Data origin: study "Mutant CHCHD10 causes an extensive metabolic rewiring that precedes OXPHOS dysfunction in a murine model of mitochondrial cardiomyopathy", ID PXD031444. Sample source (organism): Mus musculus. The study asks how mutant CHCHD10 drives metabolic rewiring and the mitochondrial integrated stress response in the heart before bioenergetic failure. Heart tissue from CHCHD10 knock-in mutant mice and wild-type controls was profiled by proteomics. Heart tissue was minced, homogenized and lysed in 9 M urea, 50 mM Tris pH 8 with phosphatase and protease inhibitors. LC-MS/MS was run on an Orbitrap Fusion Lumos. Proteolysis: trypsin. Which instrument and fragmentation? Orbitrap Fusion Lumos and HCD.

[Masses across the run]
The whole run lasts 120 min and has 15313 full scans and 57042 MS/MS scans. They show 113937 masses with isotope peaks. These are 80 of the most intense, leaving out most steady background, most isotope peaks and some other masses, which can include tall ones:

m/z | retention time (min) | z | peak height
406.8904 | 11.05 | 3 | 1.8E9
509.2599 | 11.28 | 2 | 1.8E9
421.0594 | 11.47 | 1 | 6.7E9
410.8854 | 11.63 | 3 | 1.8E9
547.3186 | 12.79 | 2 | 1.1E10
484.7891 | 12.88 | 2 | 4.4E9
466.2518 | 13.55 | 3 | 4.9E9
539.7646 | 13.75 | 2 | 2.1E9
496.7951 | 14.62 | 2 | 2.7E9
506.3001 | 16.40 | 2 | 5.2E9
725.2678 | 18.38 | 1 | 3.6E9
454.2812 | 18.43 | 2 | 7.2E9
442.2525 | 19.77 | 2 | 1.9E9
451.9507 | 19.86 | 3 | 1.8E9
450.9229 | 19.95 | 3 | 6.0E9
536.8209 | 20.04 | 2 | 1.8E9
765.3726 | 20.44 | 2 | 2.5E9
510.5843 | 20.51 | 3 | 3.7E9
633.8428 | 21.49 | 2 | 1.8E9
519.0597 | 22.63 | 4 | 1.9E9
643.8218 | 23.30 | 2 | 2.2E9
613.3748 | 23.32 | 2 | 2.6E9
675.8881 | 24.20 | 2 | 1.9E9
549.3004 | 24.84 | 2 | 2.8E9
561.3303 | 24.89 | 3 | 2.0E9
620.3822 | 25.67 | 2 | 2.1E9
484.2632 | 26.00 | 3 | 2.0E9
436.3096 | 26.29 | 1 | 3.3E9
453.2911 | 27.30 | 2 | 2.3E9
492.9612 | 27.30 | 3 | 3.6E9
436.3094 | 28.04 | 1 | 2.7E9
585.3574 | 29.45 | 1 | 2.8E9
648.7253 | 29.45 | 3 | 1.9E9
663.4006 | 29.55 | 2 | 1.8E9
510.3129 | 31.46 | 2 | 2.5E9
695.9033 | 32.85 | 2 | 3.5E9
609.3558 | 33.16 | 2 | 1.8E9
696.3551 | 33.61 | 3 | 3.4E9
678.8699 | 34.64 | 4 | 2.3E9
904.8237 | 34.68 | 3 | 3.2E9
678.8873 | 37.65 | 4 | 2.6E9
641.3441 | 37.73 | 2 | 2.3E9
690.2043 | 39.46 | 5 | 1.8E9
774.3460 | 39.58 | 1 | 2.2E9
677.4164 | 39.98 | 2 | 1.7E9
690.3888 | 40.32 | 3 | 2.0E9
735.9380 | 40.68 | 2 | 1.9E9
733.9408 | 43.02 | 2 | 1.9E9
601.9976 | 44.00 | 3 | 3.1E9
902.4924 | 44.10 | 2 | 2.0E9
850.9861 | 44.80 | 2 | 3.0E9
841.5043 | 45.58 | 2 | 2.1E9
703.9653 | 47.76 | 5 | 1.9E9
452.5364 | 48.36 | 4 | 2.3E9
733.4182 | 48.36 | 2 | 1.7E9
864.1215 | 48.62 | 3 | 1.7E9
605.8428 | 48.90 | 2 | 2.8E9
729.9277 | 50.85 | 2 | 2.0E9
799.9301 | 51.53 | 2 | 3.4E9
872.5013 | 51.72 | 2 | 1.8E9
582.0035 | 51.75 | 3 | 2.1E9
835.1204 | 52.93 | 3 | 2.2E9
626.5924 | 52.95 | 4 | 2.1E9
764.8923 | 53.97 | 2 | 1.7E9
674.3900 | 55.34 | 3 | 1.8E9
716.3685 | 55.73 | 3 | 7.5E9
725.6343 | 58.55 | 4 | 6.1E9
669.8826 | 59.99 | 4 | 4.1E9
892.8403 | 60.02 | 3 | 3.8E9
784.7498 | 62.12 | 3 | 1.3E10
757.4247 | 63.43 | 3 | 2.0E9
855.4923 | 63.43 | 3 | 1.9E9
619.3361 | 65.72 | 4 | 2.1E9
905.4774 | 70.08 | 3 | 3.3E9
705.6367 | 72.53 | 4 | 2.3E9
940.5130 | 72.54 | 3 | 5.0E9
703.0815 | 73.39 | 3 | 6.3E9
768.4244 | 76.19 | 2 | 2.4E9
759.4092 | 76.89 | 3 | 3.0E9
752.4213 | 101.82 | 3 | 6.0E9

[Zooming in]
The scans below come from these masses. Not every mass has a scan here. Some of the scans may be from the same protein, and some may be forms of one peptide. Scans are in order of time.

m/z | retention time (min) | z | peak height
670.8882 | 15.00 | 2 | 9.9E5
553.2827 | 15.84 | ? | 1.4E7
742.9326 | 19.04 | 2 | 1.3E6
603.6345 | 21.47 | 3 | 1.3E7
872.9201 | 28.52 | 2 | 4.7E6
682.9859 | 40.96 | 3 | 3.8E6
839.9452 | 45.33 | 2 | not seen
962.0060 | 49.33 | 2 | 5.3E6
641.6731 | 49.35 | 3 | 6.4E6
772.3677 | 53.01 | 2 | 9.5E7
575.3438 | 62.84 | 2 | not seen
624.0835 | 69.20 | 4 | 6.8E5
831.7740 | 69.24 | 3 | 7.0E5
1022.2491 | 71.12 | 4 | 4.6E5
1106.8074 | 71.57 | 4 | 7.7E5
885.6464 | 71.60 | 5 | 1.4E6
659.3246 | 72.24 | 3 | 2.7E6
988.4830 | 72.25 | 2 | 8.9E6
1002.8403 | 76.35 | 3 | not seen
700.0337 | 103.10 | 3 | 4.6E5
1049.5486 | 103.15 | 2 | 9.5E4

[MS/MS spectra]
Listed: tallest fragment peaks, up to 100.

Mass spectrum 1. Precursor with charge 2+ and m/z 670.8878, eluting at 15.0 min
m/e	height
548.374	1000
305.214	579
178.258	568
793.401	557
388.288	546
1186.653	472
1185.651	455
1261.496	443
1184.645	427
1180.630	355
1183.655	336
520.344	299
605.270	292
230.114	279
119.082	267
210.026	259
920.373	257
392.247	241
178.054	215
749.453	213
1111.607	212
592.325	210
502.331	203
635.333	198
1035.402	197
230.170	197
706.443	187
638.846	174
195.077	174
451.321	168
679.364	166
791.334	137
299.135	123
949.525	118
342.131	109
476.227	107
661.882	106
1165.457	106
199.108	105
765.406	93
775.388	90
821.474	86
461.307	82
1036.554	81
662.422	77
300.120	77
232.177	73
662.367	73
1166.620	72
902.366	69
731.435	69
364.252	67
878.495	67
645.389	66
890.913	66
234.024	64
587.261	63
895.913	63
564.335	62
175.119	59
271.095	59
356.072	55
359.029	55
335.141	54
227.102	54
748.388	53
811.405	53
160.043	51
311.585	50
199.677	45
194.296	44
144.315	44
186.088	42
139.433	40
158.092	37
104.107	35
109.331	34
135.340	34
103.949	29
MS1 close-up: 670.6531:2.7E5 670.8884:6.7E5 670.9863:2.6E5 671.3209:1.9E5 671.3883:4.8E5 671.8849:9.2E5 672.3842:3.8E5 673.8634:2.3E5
Best match: (tmtpro)-SAESNPK(tmtpro), 0.99
Ion assignments:
* 299.135 = int. SNP
* 305.214 = cleaved tag
* 364.252 = a1
* 392.247 = b1
* 451.321 = y1
* 548.374 = y2
* 564.335 = a3
* 592.325 = b3
* 645.389 = y3-NH3
* 661.882 = prec-H2O++
* 662.367 = prec-NH3++
* 662.422 = y3
* 679.364 = b4
* 731.435 = y4-H2O
* 749.453 = y4
* 765.406 = a5
* 775.388 = b5-H2O
* 793.401 = b5
* 878.495 = y5
* 949.525 = y6

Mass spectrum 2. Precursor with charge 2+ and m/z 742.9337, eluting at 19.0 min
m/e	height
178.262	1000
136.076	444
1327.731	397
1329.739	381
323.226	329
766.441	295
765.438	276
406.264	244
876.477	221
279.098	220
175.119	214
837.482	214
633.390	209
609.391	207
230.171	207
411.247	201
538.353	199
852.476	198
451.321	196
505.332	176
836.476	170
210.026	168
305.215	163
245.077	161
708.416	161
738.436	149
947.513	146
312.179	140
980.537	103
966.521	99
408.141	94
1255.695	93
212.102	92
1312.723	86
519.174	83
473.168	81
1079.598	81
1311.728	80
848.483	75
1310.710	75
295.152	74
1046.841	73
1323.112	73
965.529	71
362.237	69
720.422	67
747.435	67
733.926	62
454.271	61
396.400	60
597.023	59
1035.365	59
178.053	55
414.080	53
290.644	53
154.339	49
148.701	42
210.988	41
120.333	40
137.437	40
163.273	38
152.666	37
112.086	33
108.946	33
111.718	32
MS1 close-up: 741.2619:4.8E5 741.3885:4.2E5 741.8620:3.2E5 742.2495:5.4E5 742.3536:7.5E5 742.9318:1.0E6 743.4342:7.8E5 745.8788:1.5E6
Best match: (tmtpro)-TVQNEASK(tmtpro), 0.99
Ion assignments:
* 305.215 = cleaved tag
* 406.264 = b1
* 451.321 = y1
* 505.332 = b2
* 538.353 = y2
* 609.391 = y3
* 633.390 = b3
* 720.422 = y4-H2O
* 733.926 = prec-H2O++
* 738.436 = y4
* 747.435 = b4
* 848.483 = a5
* 852.476 = y5
* 876.477 = b5
* 947.513 = b6
* 980.537 = y6
* 1079.598 = y7

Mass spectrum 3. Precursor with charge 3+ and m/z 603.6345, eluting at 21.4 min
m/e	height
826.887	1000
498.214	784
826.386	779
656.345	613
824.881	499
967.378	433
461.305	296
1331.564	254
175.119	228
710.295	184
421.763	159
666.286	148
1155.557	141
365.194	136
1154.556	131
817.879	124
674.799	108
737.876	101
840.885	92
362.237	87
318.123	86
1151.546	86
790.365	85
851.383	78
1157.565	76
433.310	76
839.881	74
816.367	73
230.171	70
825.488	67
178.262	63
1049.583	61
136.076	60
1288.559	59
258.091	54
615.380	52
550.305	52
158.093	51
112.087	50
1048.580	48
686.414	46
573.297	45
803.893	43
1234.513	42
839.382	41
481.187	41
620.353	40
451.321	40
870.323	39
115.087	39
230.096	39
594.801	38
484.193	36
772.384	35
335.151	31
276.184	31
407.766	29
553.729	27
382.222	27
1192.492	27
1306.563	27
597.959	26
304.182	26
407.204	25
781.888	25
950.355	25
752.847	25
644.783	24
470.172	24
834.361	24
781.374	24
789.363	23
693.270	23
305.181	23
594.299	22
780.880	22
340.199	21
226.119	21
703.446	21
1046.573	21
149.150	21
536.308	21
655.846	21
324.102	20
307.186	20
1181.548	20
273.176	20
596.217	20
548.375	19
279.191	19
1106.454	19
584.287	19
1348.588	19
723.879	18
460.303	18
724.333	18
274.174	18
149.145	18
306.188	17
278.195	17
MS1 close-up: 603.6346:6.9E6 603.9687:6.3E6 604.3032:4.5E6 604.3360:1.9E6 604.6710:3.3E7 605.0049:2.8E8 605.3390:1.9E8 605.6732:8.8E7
Best match: (tmtpro)-GVPGARPC(cam)PDYC(cam)R, 0.99
Ion assignments:
* 112.087 = Imm-R-NH3
* 136.076 = Imm-Y
* 158.093 = y1-NH3
* 175.119 = y1
* 226.119 = int. PGA
* 230.096 = int. PC(cam)-CO
* 258.091 = int. PC(cam)
* 318.123 = y2-NH3
* 324.102 = int. YC(cam)
* 335.151 = y2
* 362.237 = b1
* 382.222 = int. PGAR
* 421.763 = b6++
* 433.310 = a2
* 461.305 = b2
* 470.172 = int. PC(cam)PD
* 481.187 = y3-NH3
* 484.193 = y7++
* 498.214 = y3
* 550.305 = b8++
* 553.729 = y8-NH3++
* 596.217 = y4-NH3
* 597.959 = prec-NH3+++
* 615.380 = b4
* 656.345 = b10++
* 666.286 = y11-NH3++
* 674.799 = y11++
* 686.414 = b5
* 693.270 = y5-NH3
* 710.295 = y5
* 724.333 = y12++
* 737.876 = b11++
* 825.488 = b6-NH3
* 870.323 = y6
* 950.355 = y7-NH3
* 967.378 = y7
* 1106.454 = y8-NH3
* 1234.513 = y10-NH3
* 1331.564 = y11-NH3
* 1348.588 = y11

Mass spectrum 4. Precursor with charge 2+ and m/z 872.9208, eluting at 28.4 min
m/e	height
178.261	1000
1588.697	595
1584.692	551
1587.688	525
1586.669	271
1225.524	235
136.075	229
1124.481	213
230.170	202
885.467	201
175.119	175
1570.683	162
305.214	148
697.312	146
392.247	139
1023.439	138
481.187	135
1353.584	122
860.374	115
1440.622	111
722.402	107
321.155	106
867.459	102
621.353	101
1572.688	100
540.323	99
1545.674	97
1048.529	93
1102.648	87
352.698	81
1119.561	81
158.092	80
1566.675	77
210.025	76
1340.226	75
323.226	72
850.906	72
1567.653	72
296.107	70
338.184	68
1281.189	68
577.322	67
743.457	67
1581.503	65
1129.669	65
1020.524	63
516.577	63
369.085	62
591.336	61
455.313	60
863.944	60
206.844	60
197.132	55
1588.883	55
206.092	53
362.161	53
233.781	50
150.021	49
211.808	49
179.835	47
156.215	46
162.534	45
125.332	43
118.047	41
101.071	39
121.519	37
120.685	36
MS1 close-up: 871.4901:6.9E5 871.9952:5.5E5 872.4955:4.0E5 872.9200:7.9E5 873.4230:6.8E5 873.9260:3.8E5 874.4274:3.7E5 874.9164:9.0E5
Best match: (tmtpro)-SQTTYYAQC(cam)YR, 0.99
Ion assignments:
* 101.071 = Imm-Q
* 136.075 = Imm-Y
* 158.092 = y1-NH3
* 175.119 = y1
* 305.214 = cleaved tag
* 321.155 = y2-NH3
* 338.184 = y2
* 392.247 = b1
* 481.187 = y3-NH3
* 621.353 = b3
* 697.312 = y5
* 722.402 = b4
* 860.374 = y6
* 867.459 = b5-H2O
* 885.467 = b5
* 1023.439 = y7
* 1048.529 = b6
* 1119.561 = b7
* 1124.481 = y8
* 1225.524 = y9
* 1353.584 = y10

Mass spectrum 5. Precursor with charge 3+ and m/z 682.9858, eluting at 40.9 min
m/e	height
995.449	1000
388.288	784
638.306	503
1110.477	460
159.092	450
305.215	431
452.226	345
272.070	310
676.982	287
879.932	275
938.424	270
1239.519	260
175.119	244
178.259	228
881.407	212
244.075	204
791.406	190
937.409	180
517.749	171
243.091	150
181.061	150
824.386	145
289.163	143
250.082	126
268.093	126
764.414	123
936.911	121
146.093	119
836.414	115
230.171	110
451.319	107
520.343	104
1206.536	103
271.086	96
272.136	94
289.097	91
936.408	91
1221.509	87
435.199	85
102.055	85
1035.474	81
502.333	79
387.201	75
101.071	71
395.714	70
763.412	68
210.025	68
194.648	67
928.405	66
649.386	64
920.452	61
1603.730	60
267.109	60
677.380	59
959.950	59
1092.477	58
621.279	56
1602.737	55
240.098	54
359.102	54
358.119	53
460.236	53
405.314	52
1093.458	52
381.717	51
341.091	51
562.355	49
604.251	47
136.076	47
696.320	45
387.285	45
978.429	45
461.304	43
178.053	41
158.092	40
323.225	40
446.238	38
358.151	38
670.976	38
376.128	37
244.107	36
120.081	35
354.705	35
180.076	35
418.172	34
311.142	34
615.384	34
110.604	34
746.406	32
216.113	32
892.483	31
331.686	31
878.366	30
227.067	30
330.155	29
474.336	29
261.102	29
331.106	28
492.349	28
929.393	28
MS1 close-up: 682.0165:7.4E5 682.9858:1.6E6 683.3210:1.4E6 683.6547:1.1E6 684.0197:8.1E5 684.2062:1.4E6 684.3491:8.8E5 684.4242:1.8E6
Best match: QC(cam)SK(tmtpro)EDGGGWWYNR, 0.99
Ion assignments:
* 101.071 = a1
* 102.055 = Imm-E
* 136.076 = Imm-Y
* 158.092 = y1-NH3
* 159.092 = Imm-W
* 175.119 = y1
* 216.113 = int. GW-CO
* 244.107 = int. GW
* 261.102 = a2
* 271.086 = b2-H2O
* 272.070 = b2-NH3
* 272.136 = y2-NH3
* 289.097 = b2
* 289.163 = y2
* 305.215 = cleaved tag
* 311.142 = y4-NH3++
* 358.119 = b3-H2O
* 358.151 = int. GGGW
* 359.102 = b3-NH3
* 376.128 = b3
* 395.714 = b4-H2O++
* 435.199 = y3-NH3
* 452.226 = y3
* 460.236 = b5-H2O++
* 492.349 = int. SK(tmtpro)-CO
* 502.333 = int. SK(tmtpro)-H2O
* 517.749 = b6-H2O++
* 520.343 = int. SK(tmtpro)
* 562.355 = int. K(tmtpro)E
* 621.279 = y4-NH3
* 638.306 = y4
* 649.386 = int. SK(tmtpro)E
* 676.982 = prec-H2O+++
* 677.380 = int. K(tmtpro)ED
* 696.320 = b10-H2O++
* 764.414 = int. SK(tmtpro)ED
* 791.406 = b4-NH3
* 824.386 = y5
* 836.414 = y11++
* 879.932 = y12++
* 881.407 = y6
* 920.452 = b5-NH3
* 928.405 = b13-NH3++
* 938.424 = y7
* 959.950 = y13++
* 978.429 = y8-NH3
* 995.449 = y8
* 1035.474 = b6-NH3
* 1093.458 = y9-NH3
* 1110.477 = y9
* 1206.536 = b9-NH3
* 1221.509 = y10-H2O
* 1239.519 = y10

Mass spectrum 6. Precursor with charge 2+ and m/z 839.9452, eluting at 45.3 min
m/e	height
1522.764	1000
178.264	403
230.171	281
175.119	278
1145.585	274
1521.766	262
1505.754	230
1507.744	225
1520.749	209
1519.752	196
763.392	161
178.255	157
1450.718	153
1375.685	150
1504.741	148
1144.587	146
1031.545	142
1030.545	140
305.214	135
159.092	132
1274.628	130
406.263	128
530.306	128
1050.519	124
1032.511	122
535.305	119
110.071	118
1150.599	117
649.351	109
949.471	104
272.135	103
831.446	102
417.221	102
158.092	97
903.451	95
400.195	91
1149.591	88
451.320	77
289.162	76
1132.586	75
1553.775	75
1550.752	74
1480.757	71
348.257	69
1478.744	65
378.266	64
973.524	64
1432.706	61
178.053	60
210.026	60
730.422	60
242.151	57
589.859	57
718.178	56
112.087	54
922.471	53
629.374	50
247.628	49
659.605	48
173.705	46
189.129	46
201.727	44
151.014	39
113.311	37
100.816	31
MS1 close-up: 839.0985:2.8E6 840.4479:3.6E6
Best match: (tmtpro)-TENGGWTVIQNR, 0.99
Ion assignments:
* 112.087 = Imm-R-NH3
* 158.092 = y1-NH3
* 159.092 = Imm-W
* 175.119 = y1
* 272.135 = y2-NH3
* 289.162 = y2
* 305.214 = cleaved tag
* 378.266 = a1
* 400.195 = y3-NH3
* 406.263 = b1
* 417.221 = y3
* 530.306 = y4
* 535.305 = b2
* 629.374 = y5
* 649.351 = b3
* 730.422 = y6
* 763.392 = b5
* 949.471 = b6
* 973.524 = y8
* 1030.545 = y9
* 1031.545 = y9 isotope
* 1032.511 = b7-H2O
* 1050.519 = b7
* 1144.587 = y10
* 1149.591 = b8
* 1150.599 = b8 isotope

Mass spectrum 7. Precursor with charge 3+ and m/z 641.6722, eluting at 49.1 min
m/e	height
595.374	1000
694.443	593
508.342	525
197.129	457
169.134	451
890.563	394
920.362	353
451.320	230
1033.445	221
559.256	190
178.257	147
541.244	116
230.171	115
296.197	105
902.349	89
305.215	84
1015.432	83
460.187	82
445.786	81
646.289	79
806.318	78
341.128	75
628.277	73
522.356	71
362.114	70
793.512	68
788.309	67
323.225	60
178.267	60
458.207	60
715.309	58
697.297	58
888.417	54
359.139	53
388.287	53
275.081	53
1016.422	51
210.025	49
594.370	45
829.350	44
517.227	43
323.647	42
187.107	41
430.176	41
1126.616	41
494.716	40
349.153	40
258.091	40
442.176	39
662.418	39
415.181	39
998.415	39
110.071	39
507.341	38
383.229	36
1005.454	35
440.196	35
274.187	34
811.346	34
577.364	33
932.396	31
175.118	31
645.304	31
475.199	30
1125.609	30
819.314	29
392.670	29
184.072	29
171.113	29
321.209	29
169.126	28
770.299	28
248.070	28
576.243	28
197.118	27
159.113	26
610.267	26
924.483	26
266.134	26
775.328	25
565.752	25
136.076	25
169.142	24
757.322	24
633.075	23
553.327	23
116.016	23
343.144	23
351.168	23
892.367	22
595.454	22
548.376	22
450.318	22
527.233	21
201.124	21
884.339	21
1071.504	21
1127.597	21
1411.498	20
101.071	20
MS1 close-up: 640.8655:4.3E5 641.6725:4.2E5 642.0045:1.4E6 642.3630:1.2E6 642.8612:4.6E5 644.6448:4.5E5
Best match: TPC(cam)TVSC(cam)NIPVVSGK(tmtpro), 0.99
Ion assignments:
* 159.113 = int. VS-CO
* 169.134 = int. PV-CO
* 171.113 = a2
* 187.107 = int. VS
* 197.129 = int. PV
* 201.124 = int. TV
* 248.070 = int. SC(cam)
* 258.091 = int. PC(cam)
* 275.081 = int. C(cam)N
* 296.197 = int. PVV
* 305.215 = cleaved tag
* 341.128 = b3-H2O
* 359.139 = b3
* 362.114 = int. SC(cam)N
* 383.229 = int. PVVS
* 442.176 = b4-H2O
* 445.786 = y6++
* 451.320 = y1
* 458.207 = int. PC(cam)TV
* 460.187 = b4
* 475.199 = int. SC(cam)NI
* 508.342 = y2
* 541.244 = b5-H2O
* 559.256 = b5
* 577.364 = y3-H2O
* 595.374 = y3
* 628.277 = b6-H2O
* 646.289 = b6
* 694.443 = y4
* 788.309 = b7-H2O
* 793.512 = y5
* 806.318 = b7
* 890.563 = y6
* 892.367 = a8
* 902.349 = b8-H2O
* 920.362 = b8
* 1005.454 = a9
* 1015.432 = b9-H2O
* 1016.422 = b9-NH3
* 1033.445 = b9

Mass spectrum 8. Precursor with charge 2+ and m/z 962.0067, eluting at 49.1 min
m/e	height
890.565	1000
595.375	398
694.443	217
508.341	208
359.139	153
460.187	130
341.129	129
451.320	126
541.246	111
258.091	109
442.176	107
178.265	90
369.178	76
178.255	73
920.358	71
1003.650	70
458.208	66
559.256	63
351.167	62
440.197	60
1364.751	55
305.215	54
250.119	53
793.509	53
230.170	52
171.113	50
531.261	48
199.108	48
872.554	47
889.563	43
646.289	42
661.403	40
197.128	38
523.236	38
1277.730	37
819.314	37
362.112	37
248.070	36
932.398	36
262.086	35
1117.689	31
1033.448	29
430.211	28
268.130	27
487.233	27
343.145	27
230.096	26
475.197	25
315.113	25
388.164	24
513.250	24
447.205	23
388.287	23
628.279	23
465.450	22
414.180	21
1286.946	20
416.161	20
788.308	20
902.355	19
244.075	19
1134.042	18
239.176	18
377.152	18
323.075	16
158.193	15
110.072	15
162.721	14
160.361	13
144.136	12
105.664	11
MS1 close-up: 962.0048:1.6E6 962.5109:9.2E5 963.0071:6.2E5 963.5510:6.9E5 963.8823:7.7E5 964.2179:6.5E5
Same neutral mass as scan 7, at another charge and at about the same time. The peaks in common include that scan's b8, b9, y1, y2, y3, y4, y5 and y6.
Best match: TPC(cam)TVSC(cam)NIPVVSGK(tmtpro), 0.99
Ion assignments:
* 171.113 = a2
* 197.128 = int. PV
* 199.108 = b2
* 230.096 = int. PC(cam)-CO
* 244.075 = int. C(cam)T-H2O
* 248.070 = int. SC(cam)
* 258.091 = int. PC(cam)
* 262.086 = int. C(cam)T
* 305.215 = cleaved tag
* 341.129 = b3-H2O
* 359.139 = b3
* 362.112 = int. SC(cam)N
* 388.164 = int. C(cam)NI
* 442.176 = b4-H2O
* 451.320 = y1
* 458.208 = int. PC(cam)TV
* 460.187 = b4
* 475.197 = int. SC(cam)NI
* 508.341 = y2
* 531.261 = a5
* 541.246 = b5-H2O
* 559.256 = b5
* 595.375 = y3
* 628.279 = b6-H2O
* 646.289 = b6
* 694.443 = y4
* 788.308 = b7-H2O
* 793.509 = y5
* 872.554 = y6-H2O
* 890.565 = y6
* 902.355 = b8-H2O
* 920.358 = b8
* 1003.650 = y7
* 1033.448 = b9
* 1117.689 = y8
* 1277.730 = y9
* 1364.751 = y10

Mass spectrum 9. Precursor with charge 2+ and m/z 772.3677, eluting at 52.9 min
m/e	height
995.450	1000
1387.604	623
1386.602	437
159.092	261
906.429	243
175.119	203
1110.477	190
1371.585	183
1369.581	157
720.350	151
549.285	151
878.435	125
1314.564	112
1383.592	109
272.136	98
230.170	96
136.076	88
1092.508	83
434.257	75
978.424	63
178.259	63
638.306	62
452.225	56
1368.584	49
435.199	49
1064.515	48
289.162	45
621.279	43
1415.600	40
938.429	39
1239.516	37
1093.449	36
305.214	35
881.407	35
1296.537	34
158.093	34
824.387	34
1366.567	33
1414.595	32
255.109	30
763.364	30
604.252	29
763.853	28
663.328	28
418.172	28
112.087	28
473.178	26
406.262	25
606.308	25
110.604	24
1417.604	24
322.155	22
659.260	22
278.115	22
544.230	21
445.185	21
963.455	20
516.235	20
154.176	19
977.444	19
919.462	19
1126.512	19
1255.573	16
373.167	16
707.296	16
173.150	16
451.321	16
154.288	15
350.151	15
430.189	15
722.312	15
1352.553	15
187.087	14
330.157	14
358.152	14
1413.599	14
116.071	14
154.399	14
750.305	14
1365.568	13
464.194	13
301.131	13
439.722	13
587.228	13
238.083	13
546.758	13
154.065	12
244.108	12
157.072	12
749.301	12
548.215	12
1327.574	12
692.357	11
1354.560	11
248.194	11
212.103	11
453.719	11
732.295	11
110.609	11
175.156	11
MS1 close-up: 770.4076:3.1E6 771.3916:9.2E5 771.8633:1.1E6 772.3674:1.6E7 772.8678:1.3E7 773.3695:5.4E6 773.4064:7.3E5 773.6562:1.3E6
Compared with scan 5, this peptide measures about 503.21 Da lighter. Recurring here: scan 5's y2, y3, y4, y5, y6, y7, y8 and y9.
Best match: (tmtpro)-EDGGGWWYNR, 0.99
Ion assignments:
* 112.087 = Imm-R-NH3
* 136.076 = Imm-Y
* 158.093 = y1-NH3
* 159.092 = Imm-W
* 175.119 = y1
* 244.108 = int. GW
* 272.136 = y2-NH3
* 278.115 = int. YN
* 289.162 = y2
* 301.131 = int. GGW
* 305.214 = cleaved tag
* 322.155 = int. WY-CO
* 350.151 = int. WY
* 358.152 = int. GGGW
* 373.167 = int. WW
* 406.262 = a1
* 430.189 = int. GWW
* 434.257 = b1
* 435.199 = y3-NH3
* 452.225 = y3
* 464.194 = int. WYN
* 549.285 = b2
* 606.308 = b3
* 621.279 = y4-NH3
* 638.306 = y4
* 663.328 = b4
* 692.357 = a5
* 720.350 = b5
* 763.364 = prec-H2O++
* 763.853 = prec-NH3++
* 824.387 = y5
* 878.435 = a6
* 881.407 = y6
* 906.429 = b6
* 938.429 = y7
* 978.424 = y8-NH3
* 995.450 = y8
* 1064.515 = a7
* 1092.508 = b7
* 1093.449 = y9-NH3
* 1110.477 = y9
* 1255.573 = b8

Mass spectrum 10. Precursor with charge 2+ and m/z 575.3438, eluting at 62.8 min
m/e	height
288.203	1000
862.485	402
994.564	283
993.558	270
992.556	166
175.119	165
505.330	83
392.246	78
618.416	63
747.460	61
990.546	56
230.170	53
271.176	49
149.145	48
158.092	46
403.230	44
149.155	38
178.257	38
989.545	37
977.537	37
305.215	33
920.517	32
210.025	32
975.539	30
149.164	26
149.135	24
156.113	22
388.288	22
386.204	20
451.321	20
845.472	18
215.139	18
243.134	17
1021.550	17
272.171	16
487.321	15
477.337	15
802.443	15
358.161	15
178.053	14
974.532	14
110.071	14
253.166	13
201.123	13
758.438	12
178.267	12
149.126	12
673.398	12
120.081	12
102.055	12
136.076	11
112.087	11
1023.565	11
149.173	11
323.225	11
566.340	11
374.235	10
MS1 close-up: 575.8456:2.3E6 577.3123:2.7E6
Best match: (tmtpro)-SILEDLR, 0.90
Ion assignments:
* 102.055 = Imm-E
* 112.087 = Imm-R-NH3
* 158.092 = y1-NH3
* 175.119 = y1
* 215.139 = int. LE-CO
* 243.134 = int. LE
* 271.176 = y2-NH3
* 288.203 = y2
* 305.215 = cleaved tag
* 358.161 = int. LED
* 386.204 = y3-NH3
* 392.246 = b1
* 403.230 = y3
* 477.337 = a2
* 487.321 = b2-H2O
* 505.330 = b2
* 566.340 = prec-H2O++
* 618.416 = b3
* 747.460 = b4
* 758.438 = y6
* 862.485 = b5

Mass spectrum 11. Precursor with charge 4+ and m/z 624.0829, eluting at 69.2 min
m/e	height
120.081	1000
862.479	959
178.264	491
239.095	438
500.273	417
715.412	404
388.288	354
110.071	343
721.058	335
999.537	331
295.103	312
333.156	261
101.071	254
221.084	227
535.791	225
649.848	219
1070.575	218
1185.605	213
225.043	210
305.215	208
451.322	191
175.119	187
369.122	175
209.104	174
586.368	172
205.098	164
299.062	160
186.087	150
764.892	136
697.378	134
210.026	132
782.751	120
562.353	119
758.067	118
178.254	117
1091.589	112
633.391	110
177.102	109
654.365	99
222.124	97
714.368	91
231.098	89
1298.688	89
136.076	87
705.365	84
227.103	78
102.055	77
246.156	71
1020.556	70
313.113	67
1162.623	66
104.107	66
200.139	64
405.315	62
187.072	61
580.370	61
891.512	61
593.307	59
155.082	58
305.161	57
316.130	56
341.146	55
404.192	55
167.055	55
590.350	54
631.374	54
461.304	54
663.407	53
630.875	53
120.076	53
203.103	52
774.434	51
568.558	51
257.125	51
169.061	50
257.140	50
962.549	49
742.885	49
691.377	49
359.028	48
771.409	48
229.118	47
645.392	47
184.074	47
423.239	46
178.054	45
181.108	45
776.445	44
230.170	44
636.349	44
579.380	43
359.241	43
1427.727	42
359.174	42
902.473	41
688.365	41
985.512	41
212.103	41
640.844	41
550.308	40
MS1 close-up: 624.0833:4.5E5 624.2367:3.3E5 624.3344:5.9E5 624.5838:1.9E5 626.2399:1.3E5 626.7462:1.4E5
Best match: FGQAEK(tmtpro)TELDAHFENLLAR, 0.99
Ion assignments:
* 101.071 = Imm-Q
* 102.055 = Imm-E
* 110.071 = Imm-H
* 120.081 = Imm-F
* 175.119 = y1
* 177.102 = a2
* 181.108 = int. AH-CO
* 186.087 = int. GQ
* 187.072 = int. DA
* 203.103 = int. TE-CO
* 205.098 = b2
* 209.104 = int. AH
* 229.118 = int. LD
* 231.098 = int. TE
* 246.156 = y2
* 257.125 = int. GQA
* 305.161 = a3
* 305.215 = cleaved tag
* 316.130 = b3-NH3
* 333.156 = b3
* 359.241 = y3
* 404.192 = b4
* 500.273 = y8++
* 535.791 = y9++
* 562.353 = int. EK(tmtpro)
* 586.368 = y5
* 593.307 = y10++
* 633.391 = int. AEK(tmtpro)
* 640.844 = y11-H2O++
* 649.848 = y11++
* 654.365 = y14+++
* 697.378 = y15+++
* 705.365 = y12-H2O++
* 714.368 = y12++
* 715.412 = y6
* 721.058 = y16+++
* 764.892 = y13++
* 782.751 = y18+++
* 862.479 = y7
* 999.537 = y8
* 1070.575 = y9
* 1185.605 = y10
* 1298.688 = y11
* 1427.727 = y12

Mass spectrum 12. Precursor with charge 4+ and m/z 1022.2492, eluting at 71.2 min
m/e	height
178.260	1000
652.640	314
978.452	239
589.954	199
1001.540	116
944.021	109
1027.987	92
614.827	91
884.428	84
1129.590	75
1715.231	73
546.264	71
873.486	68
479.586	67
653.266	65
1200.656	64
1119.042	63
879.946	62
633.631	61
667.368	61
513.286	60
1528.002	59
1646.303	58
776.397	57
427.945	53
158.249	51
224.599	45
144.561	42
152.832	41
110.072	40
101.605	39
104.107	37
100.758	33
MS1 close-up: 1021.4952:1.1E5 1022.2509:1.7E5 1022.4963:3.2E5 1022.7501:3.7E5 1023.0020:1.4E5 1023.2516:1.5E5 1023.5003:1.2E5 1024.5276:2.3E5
Best match: (tmtpro)-RPPDAGGC(cam)LHADTDMGVLC(cam)PTGC(cam)TLQQTLLNQER, 0.90
Ion assignments:
* 110.072 = Imm-H
* 479.586 = b11+++
* 546.264 = y4
* 589.954 = b14+++
* 614.827 = b9++
* 633.631 = b15+++
* 652.640 = b16+++
* 776.397 = b12++
* 873.486 = y7
* 879.946 = y15++
* 884.428 = b14++
* 978.452 = b16++
* 1001.540 = y8
* 1027.987 = b17++
* 1129.590 = y9

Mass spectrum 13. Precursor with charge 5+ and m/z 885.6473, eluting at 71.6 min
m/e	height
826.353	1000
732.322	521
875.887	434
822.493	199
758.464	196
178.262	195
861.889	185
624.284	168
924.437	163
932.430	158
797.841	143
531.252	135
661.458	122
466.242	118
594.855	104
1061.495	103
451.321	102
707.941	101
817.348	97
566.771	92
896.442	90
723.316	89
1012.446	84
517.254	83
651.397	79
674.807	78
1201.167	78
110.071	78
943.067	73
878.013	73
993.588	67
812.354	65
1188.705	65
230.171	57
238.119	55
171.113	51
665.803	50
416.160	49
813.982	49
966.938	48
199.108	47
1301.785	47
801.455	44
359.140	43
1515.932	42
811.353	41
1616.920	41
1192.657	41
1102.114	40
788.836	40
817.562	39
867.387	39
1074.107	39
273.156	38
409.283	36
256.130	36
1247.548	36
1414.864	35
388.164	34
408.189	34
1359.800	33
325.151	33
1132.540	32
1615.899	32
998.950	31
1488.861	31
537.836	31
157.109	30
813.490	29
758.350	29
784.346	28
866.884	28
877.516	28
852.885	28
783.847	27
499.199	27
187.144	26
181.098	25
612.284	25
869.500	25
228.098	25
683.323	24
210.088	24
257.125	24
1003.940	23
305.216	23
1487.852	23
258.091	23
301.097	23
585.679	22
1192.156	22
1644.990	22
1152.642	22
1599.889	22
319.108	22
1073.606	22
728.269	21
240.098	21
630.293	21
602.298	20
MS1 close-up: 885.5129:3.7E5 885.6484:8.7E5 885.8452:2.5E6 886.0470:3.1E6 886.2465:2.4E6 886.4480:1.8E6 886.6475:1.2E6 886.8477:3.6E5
Best match: RPPDAGGC(cam)LHADTDMGVLC(cam)PTGC(cam)TLQQTLLNQERPIK(tmtpro), 0.99
Ion assignments:
* 110.071 = Imm-H
* 171.113 = int. PT-CO
* 181.098 = int. PT-H2O
* 199.108 = int. PT
* 238.119 = int. PTG-H2O
* 256.130 = int. PTG
* 257.125 = int. QQ
* 258.091 = int. C(cam)P
* 301.097 = int. TGC(cam)-H2O
* 305.216 = cleaved tag
* 319.108 = int. TGC(cam)
* 359.140 = int. C(cam)PT
* 388.164 = int. GGC(cam)L
* 409.283 = y4++
* 416.160 = int. C(cam)PTG
* 451.321 = y1
* 466.242 = b4
* 531.252 = b10++
* 537.836 = y6++
* 566.771 = b11++
* 594.855 = y7++
* 624.284 = b12++
* 630.293 = int. PTGC(cam)TL
* 651.397 = y8++
* 661.458 = y3
* 665.803 = b13-H2O++
* 674.807 = b13++
* 707.941 = y9++
* 723.316 = b14-H2O++
* 732.322 = b14++
* 758.464 = y10++
* 788.836 = b15-H2O++
* 797.841 = b15++
* 811.353 = b8
* 813.490 = y11-H2O++
* 813.982 = y11-NH3++
* 817.348 = b16-H2O++
* 817.562 = y4
* 822.493 = y11++
* 826.353 = b16++
* 866.884 = b17-H2O++
* 867.387 = b17-H2O++ isotope
* 875.887 = b17++
* 877.516 = y12-H2O++
* 878.013 = y12-NH3++
* 896.442 = a9
* 924.437 = b9
* 932.430 = b18++
* 943.067 = y13++
* 993.588 = y14++
* 1003.940 = b19-NH3++
* 1012.446 = b19++
* 1061.495 = b10
* 1073.606 = y15++
* 1074.107 = y15++ isotope
* 1102.114 = y16++
* 1132.540 = b11
* 1152.642 = y17++
* 1188.705 = y7
* 1192.156 = y18-H2O++
* 1192.657 = y18-NH3++
* 1201.167 = y18++
* 1301.785 = y8
* 1414.864 = y9
* 1515.932 = y10

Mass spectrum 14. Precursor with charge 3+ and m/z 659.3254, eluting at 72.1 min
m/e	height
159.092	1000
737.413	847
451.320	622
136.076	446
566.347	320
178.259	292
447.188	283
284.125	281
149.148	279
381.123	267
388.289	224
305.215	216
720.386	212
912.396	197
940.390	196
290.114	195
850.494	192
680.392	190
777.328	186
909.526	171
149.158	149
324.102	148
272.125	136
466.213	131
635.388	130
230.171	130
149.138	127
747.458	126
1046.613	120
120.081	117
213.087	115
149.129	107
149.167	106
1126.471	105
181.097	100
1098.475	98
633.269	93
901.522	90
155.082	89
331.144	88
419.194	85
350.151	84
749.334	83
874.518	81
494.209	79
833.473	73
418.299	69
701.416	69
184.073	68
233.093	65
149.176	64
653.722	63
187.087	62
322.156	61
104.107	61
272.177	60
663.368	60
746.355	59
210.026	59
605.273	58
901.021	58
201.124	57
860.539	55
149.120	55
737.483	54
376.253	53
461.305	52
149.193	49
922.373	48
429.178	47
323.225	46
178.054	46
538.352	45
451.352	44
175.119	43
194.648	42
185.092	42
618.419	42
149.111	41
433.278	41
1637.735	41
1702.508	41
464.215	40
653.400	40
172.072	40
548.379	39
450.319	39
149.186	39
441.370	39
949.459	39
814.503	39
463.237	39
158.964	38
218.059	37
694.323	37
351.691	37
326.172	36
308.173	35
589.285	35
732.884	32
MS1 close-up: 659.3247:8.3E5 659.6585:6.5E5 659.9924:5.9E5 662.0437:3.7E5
Best match: YC(cam)GLPGEYWLGNDK(tmtpro), 0.99
Ion assignments:
* 136.076 = Imm-Y
* 155.082 = int. PG
* 159.092 = Imm-W
* 172.072 = int. GN
* 218.059 = int. C(cam)G
* 284.125 = int. PGE
* 305.215 = cleaved tag
* 322.156 = int. YW-CO
* 324.102 = b2
* 331.144 = int. C(cam)GL
* 350.151 = int. YW
* 381.123 = b3
* 447.188 = int. PGEY
* 451.320 = y1
* 463.237 = int. YWL
* 466.213 = a4
* 494.209 = b4
* 566.347 = y2
* 633.269 = int. PGEYW
* 663.368 = y3-NH3
* 680.392 = y3
* 720.386 = y4-NH3
* 732.884 = y10-H2O++
* 737.413 = y4
* 746.355 = int. PGEYWL
* 749.334 = a7
* 777.328 = b7
* 833.473 = y5-NH3
* 850.494 = y5
* 912.396 = a8
* 922.373 = b8-H2O
* 940.390 = b8
* 1098.475 = a9
* 1126.471 = b9

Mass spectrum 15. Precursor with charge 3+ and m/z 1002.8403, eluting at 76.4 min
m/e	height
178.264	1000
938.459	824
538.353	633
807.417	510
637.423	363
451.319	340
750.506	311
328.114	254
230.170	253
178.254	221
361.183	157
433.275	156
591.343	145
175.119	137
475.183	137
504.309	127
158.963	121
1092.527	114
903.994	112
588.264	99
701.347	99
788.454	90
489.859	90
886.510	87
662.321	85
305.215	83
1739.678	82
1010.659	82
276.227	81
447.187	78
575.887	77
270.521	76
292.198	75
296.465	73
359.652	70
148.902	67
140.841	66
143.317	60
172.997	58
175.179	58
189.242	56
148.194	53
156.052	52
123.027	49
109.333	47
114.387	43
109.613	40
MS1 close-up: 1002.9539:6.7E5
Best match: (tmtpro)-QASSEMPGC(cam)TGGTTPDDFILVSK(tmtpro), 0.99
Ion assignments:
* 305.215 = cleaved tag
* 328.114 = int. PDD
* 433.275 = b1
* 451.319 = y1
* 475.183 = int. PDDF
* 504.309 = b2
* 538.353 = y2
* 588.264 = int. PDDFI
* 591.343 = b3
* 637.423 = y3
* 701.347 = int. PDDFIL
* 750.506 = y4
* 807.417 = b5
* 938.459 = b6
* 1010.659 = y6
* 1092.527 = b8

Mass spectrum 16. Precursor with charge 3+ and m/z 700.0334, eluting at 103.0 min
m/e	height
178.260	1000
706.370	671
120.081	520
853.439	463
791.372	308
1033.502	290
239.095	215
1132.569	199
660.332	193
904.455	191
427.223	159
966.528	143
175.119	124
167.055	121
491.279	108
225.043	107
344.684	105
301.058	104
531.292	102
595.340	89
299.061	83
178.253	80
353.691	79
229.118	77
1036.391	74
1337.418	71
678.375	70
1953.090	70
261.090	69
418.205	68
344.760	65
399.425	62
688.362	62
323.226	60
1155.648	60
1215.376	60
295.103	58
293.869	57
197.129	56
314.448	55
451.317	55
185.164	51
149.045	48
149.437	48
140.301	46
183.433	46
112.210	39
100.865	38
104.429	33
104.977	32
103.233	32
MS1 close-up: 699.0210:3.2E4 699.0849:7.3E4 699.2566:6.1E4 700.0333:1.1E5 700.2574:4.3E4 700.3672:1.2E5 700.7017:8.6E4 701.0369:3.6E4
Best match: (tmtpro)-ADSQFLVEIMEINER, 0.99
Ion assignments:
* 120.081 = Imm-F
* 175.119 = y1
* 229.118 = int. VE
* 261.090 = int. ME
* 418.205 = y3
* 491.279 = b2
* 531.292 = y4
* 660.332 = y5
* 678.375 = a4
* 688.362 = b4-H2O
* 706.370 = b4
* 791.372 = y6
* 853.439 = b5
* 904.455 = y7
* 966.528 = b6
* 1033.502 = y8
* 1132.569 = y9

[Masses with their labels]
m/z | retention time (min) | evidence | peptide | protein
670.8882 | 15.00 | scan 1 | (tmtpro)-SAESNPK(tmtpro) | Ppp1r1a
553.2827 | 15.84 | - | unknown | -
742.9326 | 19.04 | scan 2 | (tmtpro)-TVQNEASK(tmtpro) | Fgb
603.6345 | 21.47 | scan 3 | (tmtpro)-GVPGARPC(cam)PDYC(cam)R | Gpc1
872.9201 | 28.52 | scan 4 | (tmtpro)-SQTTYYAQC(cam)YR | Sh3glb2
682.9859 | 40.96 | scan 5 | QC(cam)SK(tmtpro)EDGGGWWYNR | Fgb
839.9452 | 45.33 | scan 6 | (tmtpro)-TENGGWTVIQNR | Fgb
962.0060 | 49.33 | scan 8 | TPC(cam)TVSC(cam)NIPVVSGK(tmtpro) | Fgb
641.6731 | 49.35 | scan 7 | TPC(cam)TVSC(cam)NIPVVSGK(tmtpro) | Fgb
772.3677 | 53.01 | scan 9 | (tmtpro)-EDGGGWWYNR | Fgb
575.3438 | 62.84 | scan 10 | (tmtpro)-SILEDLR | Fgb (or a close relative)
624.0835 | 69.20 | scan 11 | FGQAEK(tmtpro)TELDAHFENLLAR | Sh3glb2
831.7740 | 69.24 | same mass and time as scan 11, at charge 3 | FGQAEK(tmtpro)TELDAHFENLLAR | Sh3glb2
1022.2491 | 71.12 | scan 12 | (tmtpro)-RPPDAGGC(cam)LHADTDMGVLC(cam)PTGC(cam)TLQQTLLNQER | Fgb
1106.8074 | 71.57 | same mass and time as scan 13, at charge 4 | RPPDAGGC(cam)LHADTDMGVLC(cam)PTGC(cam)TLQQTLLNQERPIK(tmtpro) | Fgb
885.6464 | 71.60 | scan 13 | RPPDAGGC(cam)LHADTDMGVLC(cam)PTGC(cam)TLQQTLLNQERPIK(tmtpro) | Fgb
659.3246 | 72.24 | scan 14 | YC(cam)GLPGEYWLGNDK(tmtpro) | Fgb
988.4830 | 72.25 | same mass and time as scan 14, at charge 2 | YC(cam)GLPGEYWLGNDK(tmtpro) | Fgb
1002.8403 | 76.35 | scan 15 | (tmtpro)-QASSEMPGC(cam)TGGTTPDDFILVSK(tmtpro) | Tbc1d5
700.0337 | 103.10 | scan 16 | (tmtpro)-ADSQFLVEIMEINER | Hscb
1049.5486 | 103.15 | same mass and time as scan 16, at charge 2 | (tmtpro)-ADSQFLVEIMEINER | Hscb

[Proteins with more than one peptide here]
- Scans 2, 5, 6, 7, 8, 9, 10, 12, 13 and 14: 9 peptides of Fibrinogen beta chain (Fgb, Q8K0E8). These scans cover residues 78-114, 190-196, 215-229, 264-275, 305-318, 350-357 and 413-426 of its 481 residues. 1 of the peptides could also come from a close relative.
- Scans 4 and 11: 2 peptides of Endophilin-B2 (Sh3glb2, Q8R3V5). These scans cover residues 27-45 and 259-269 of its 400 residues.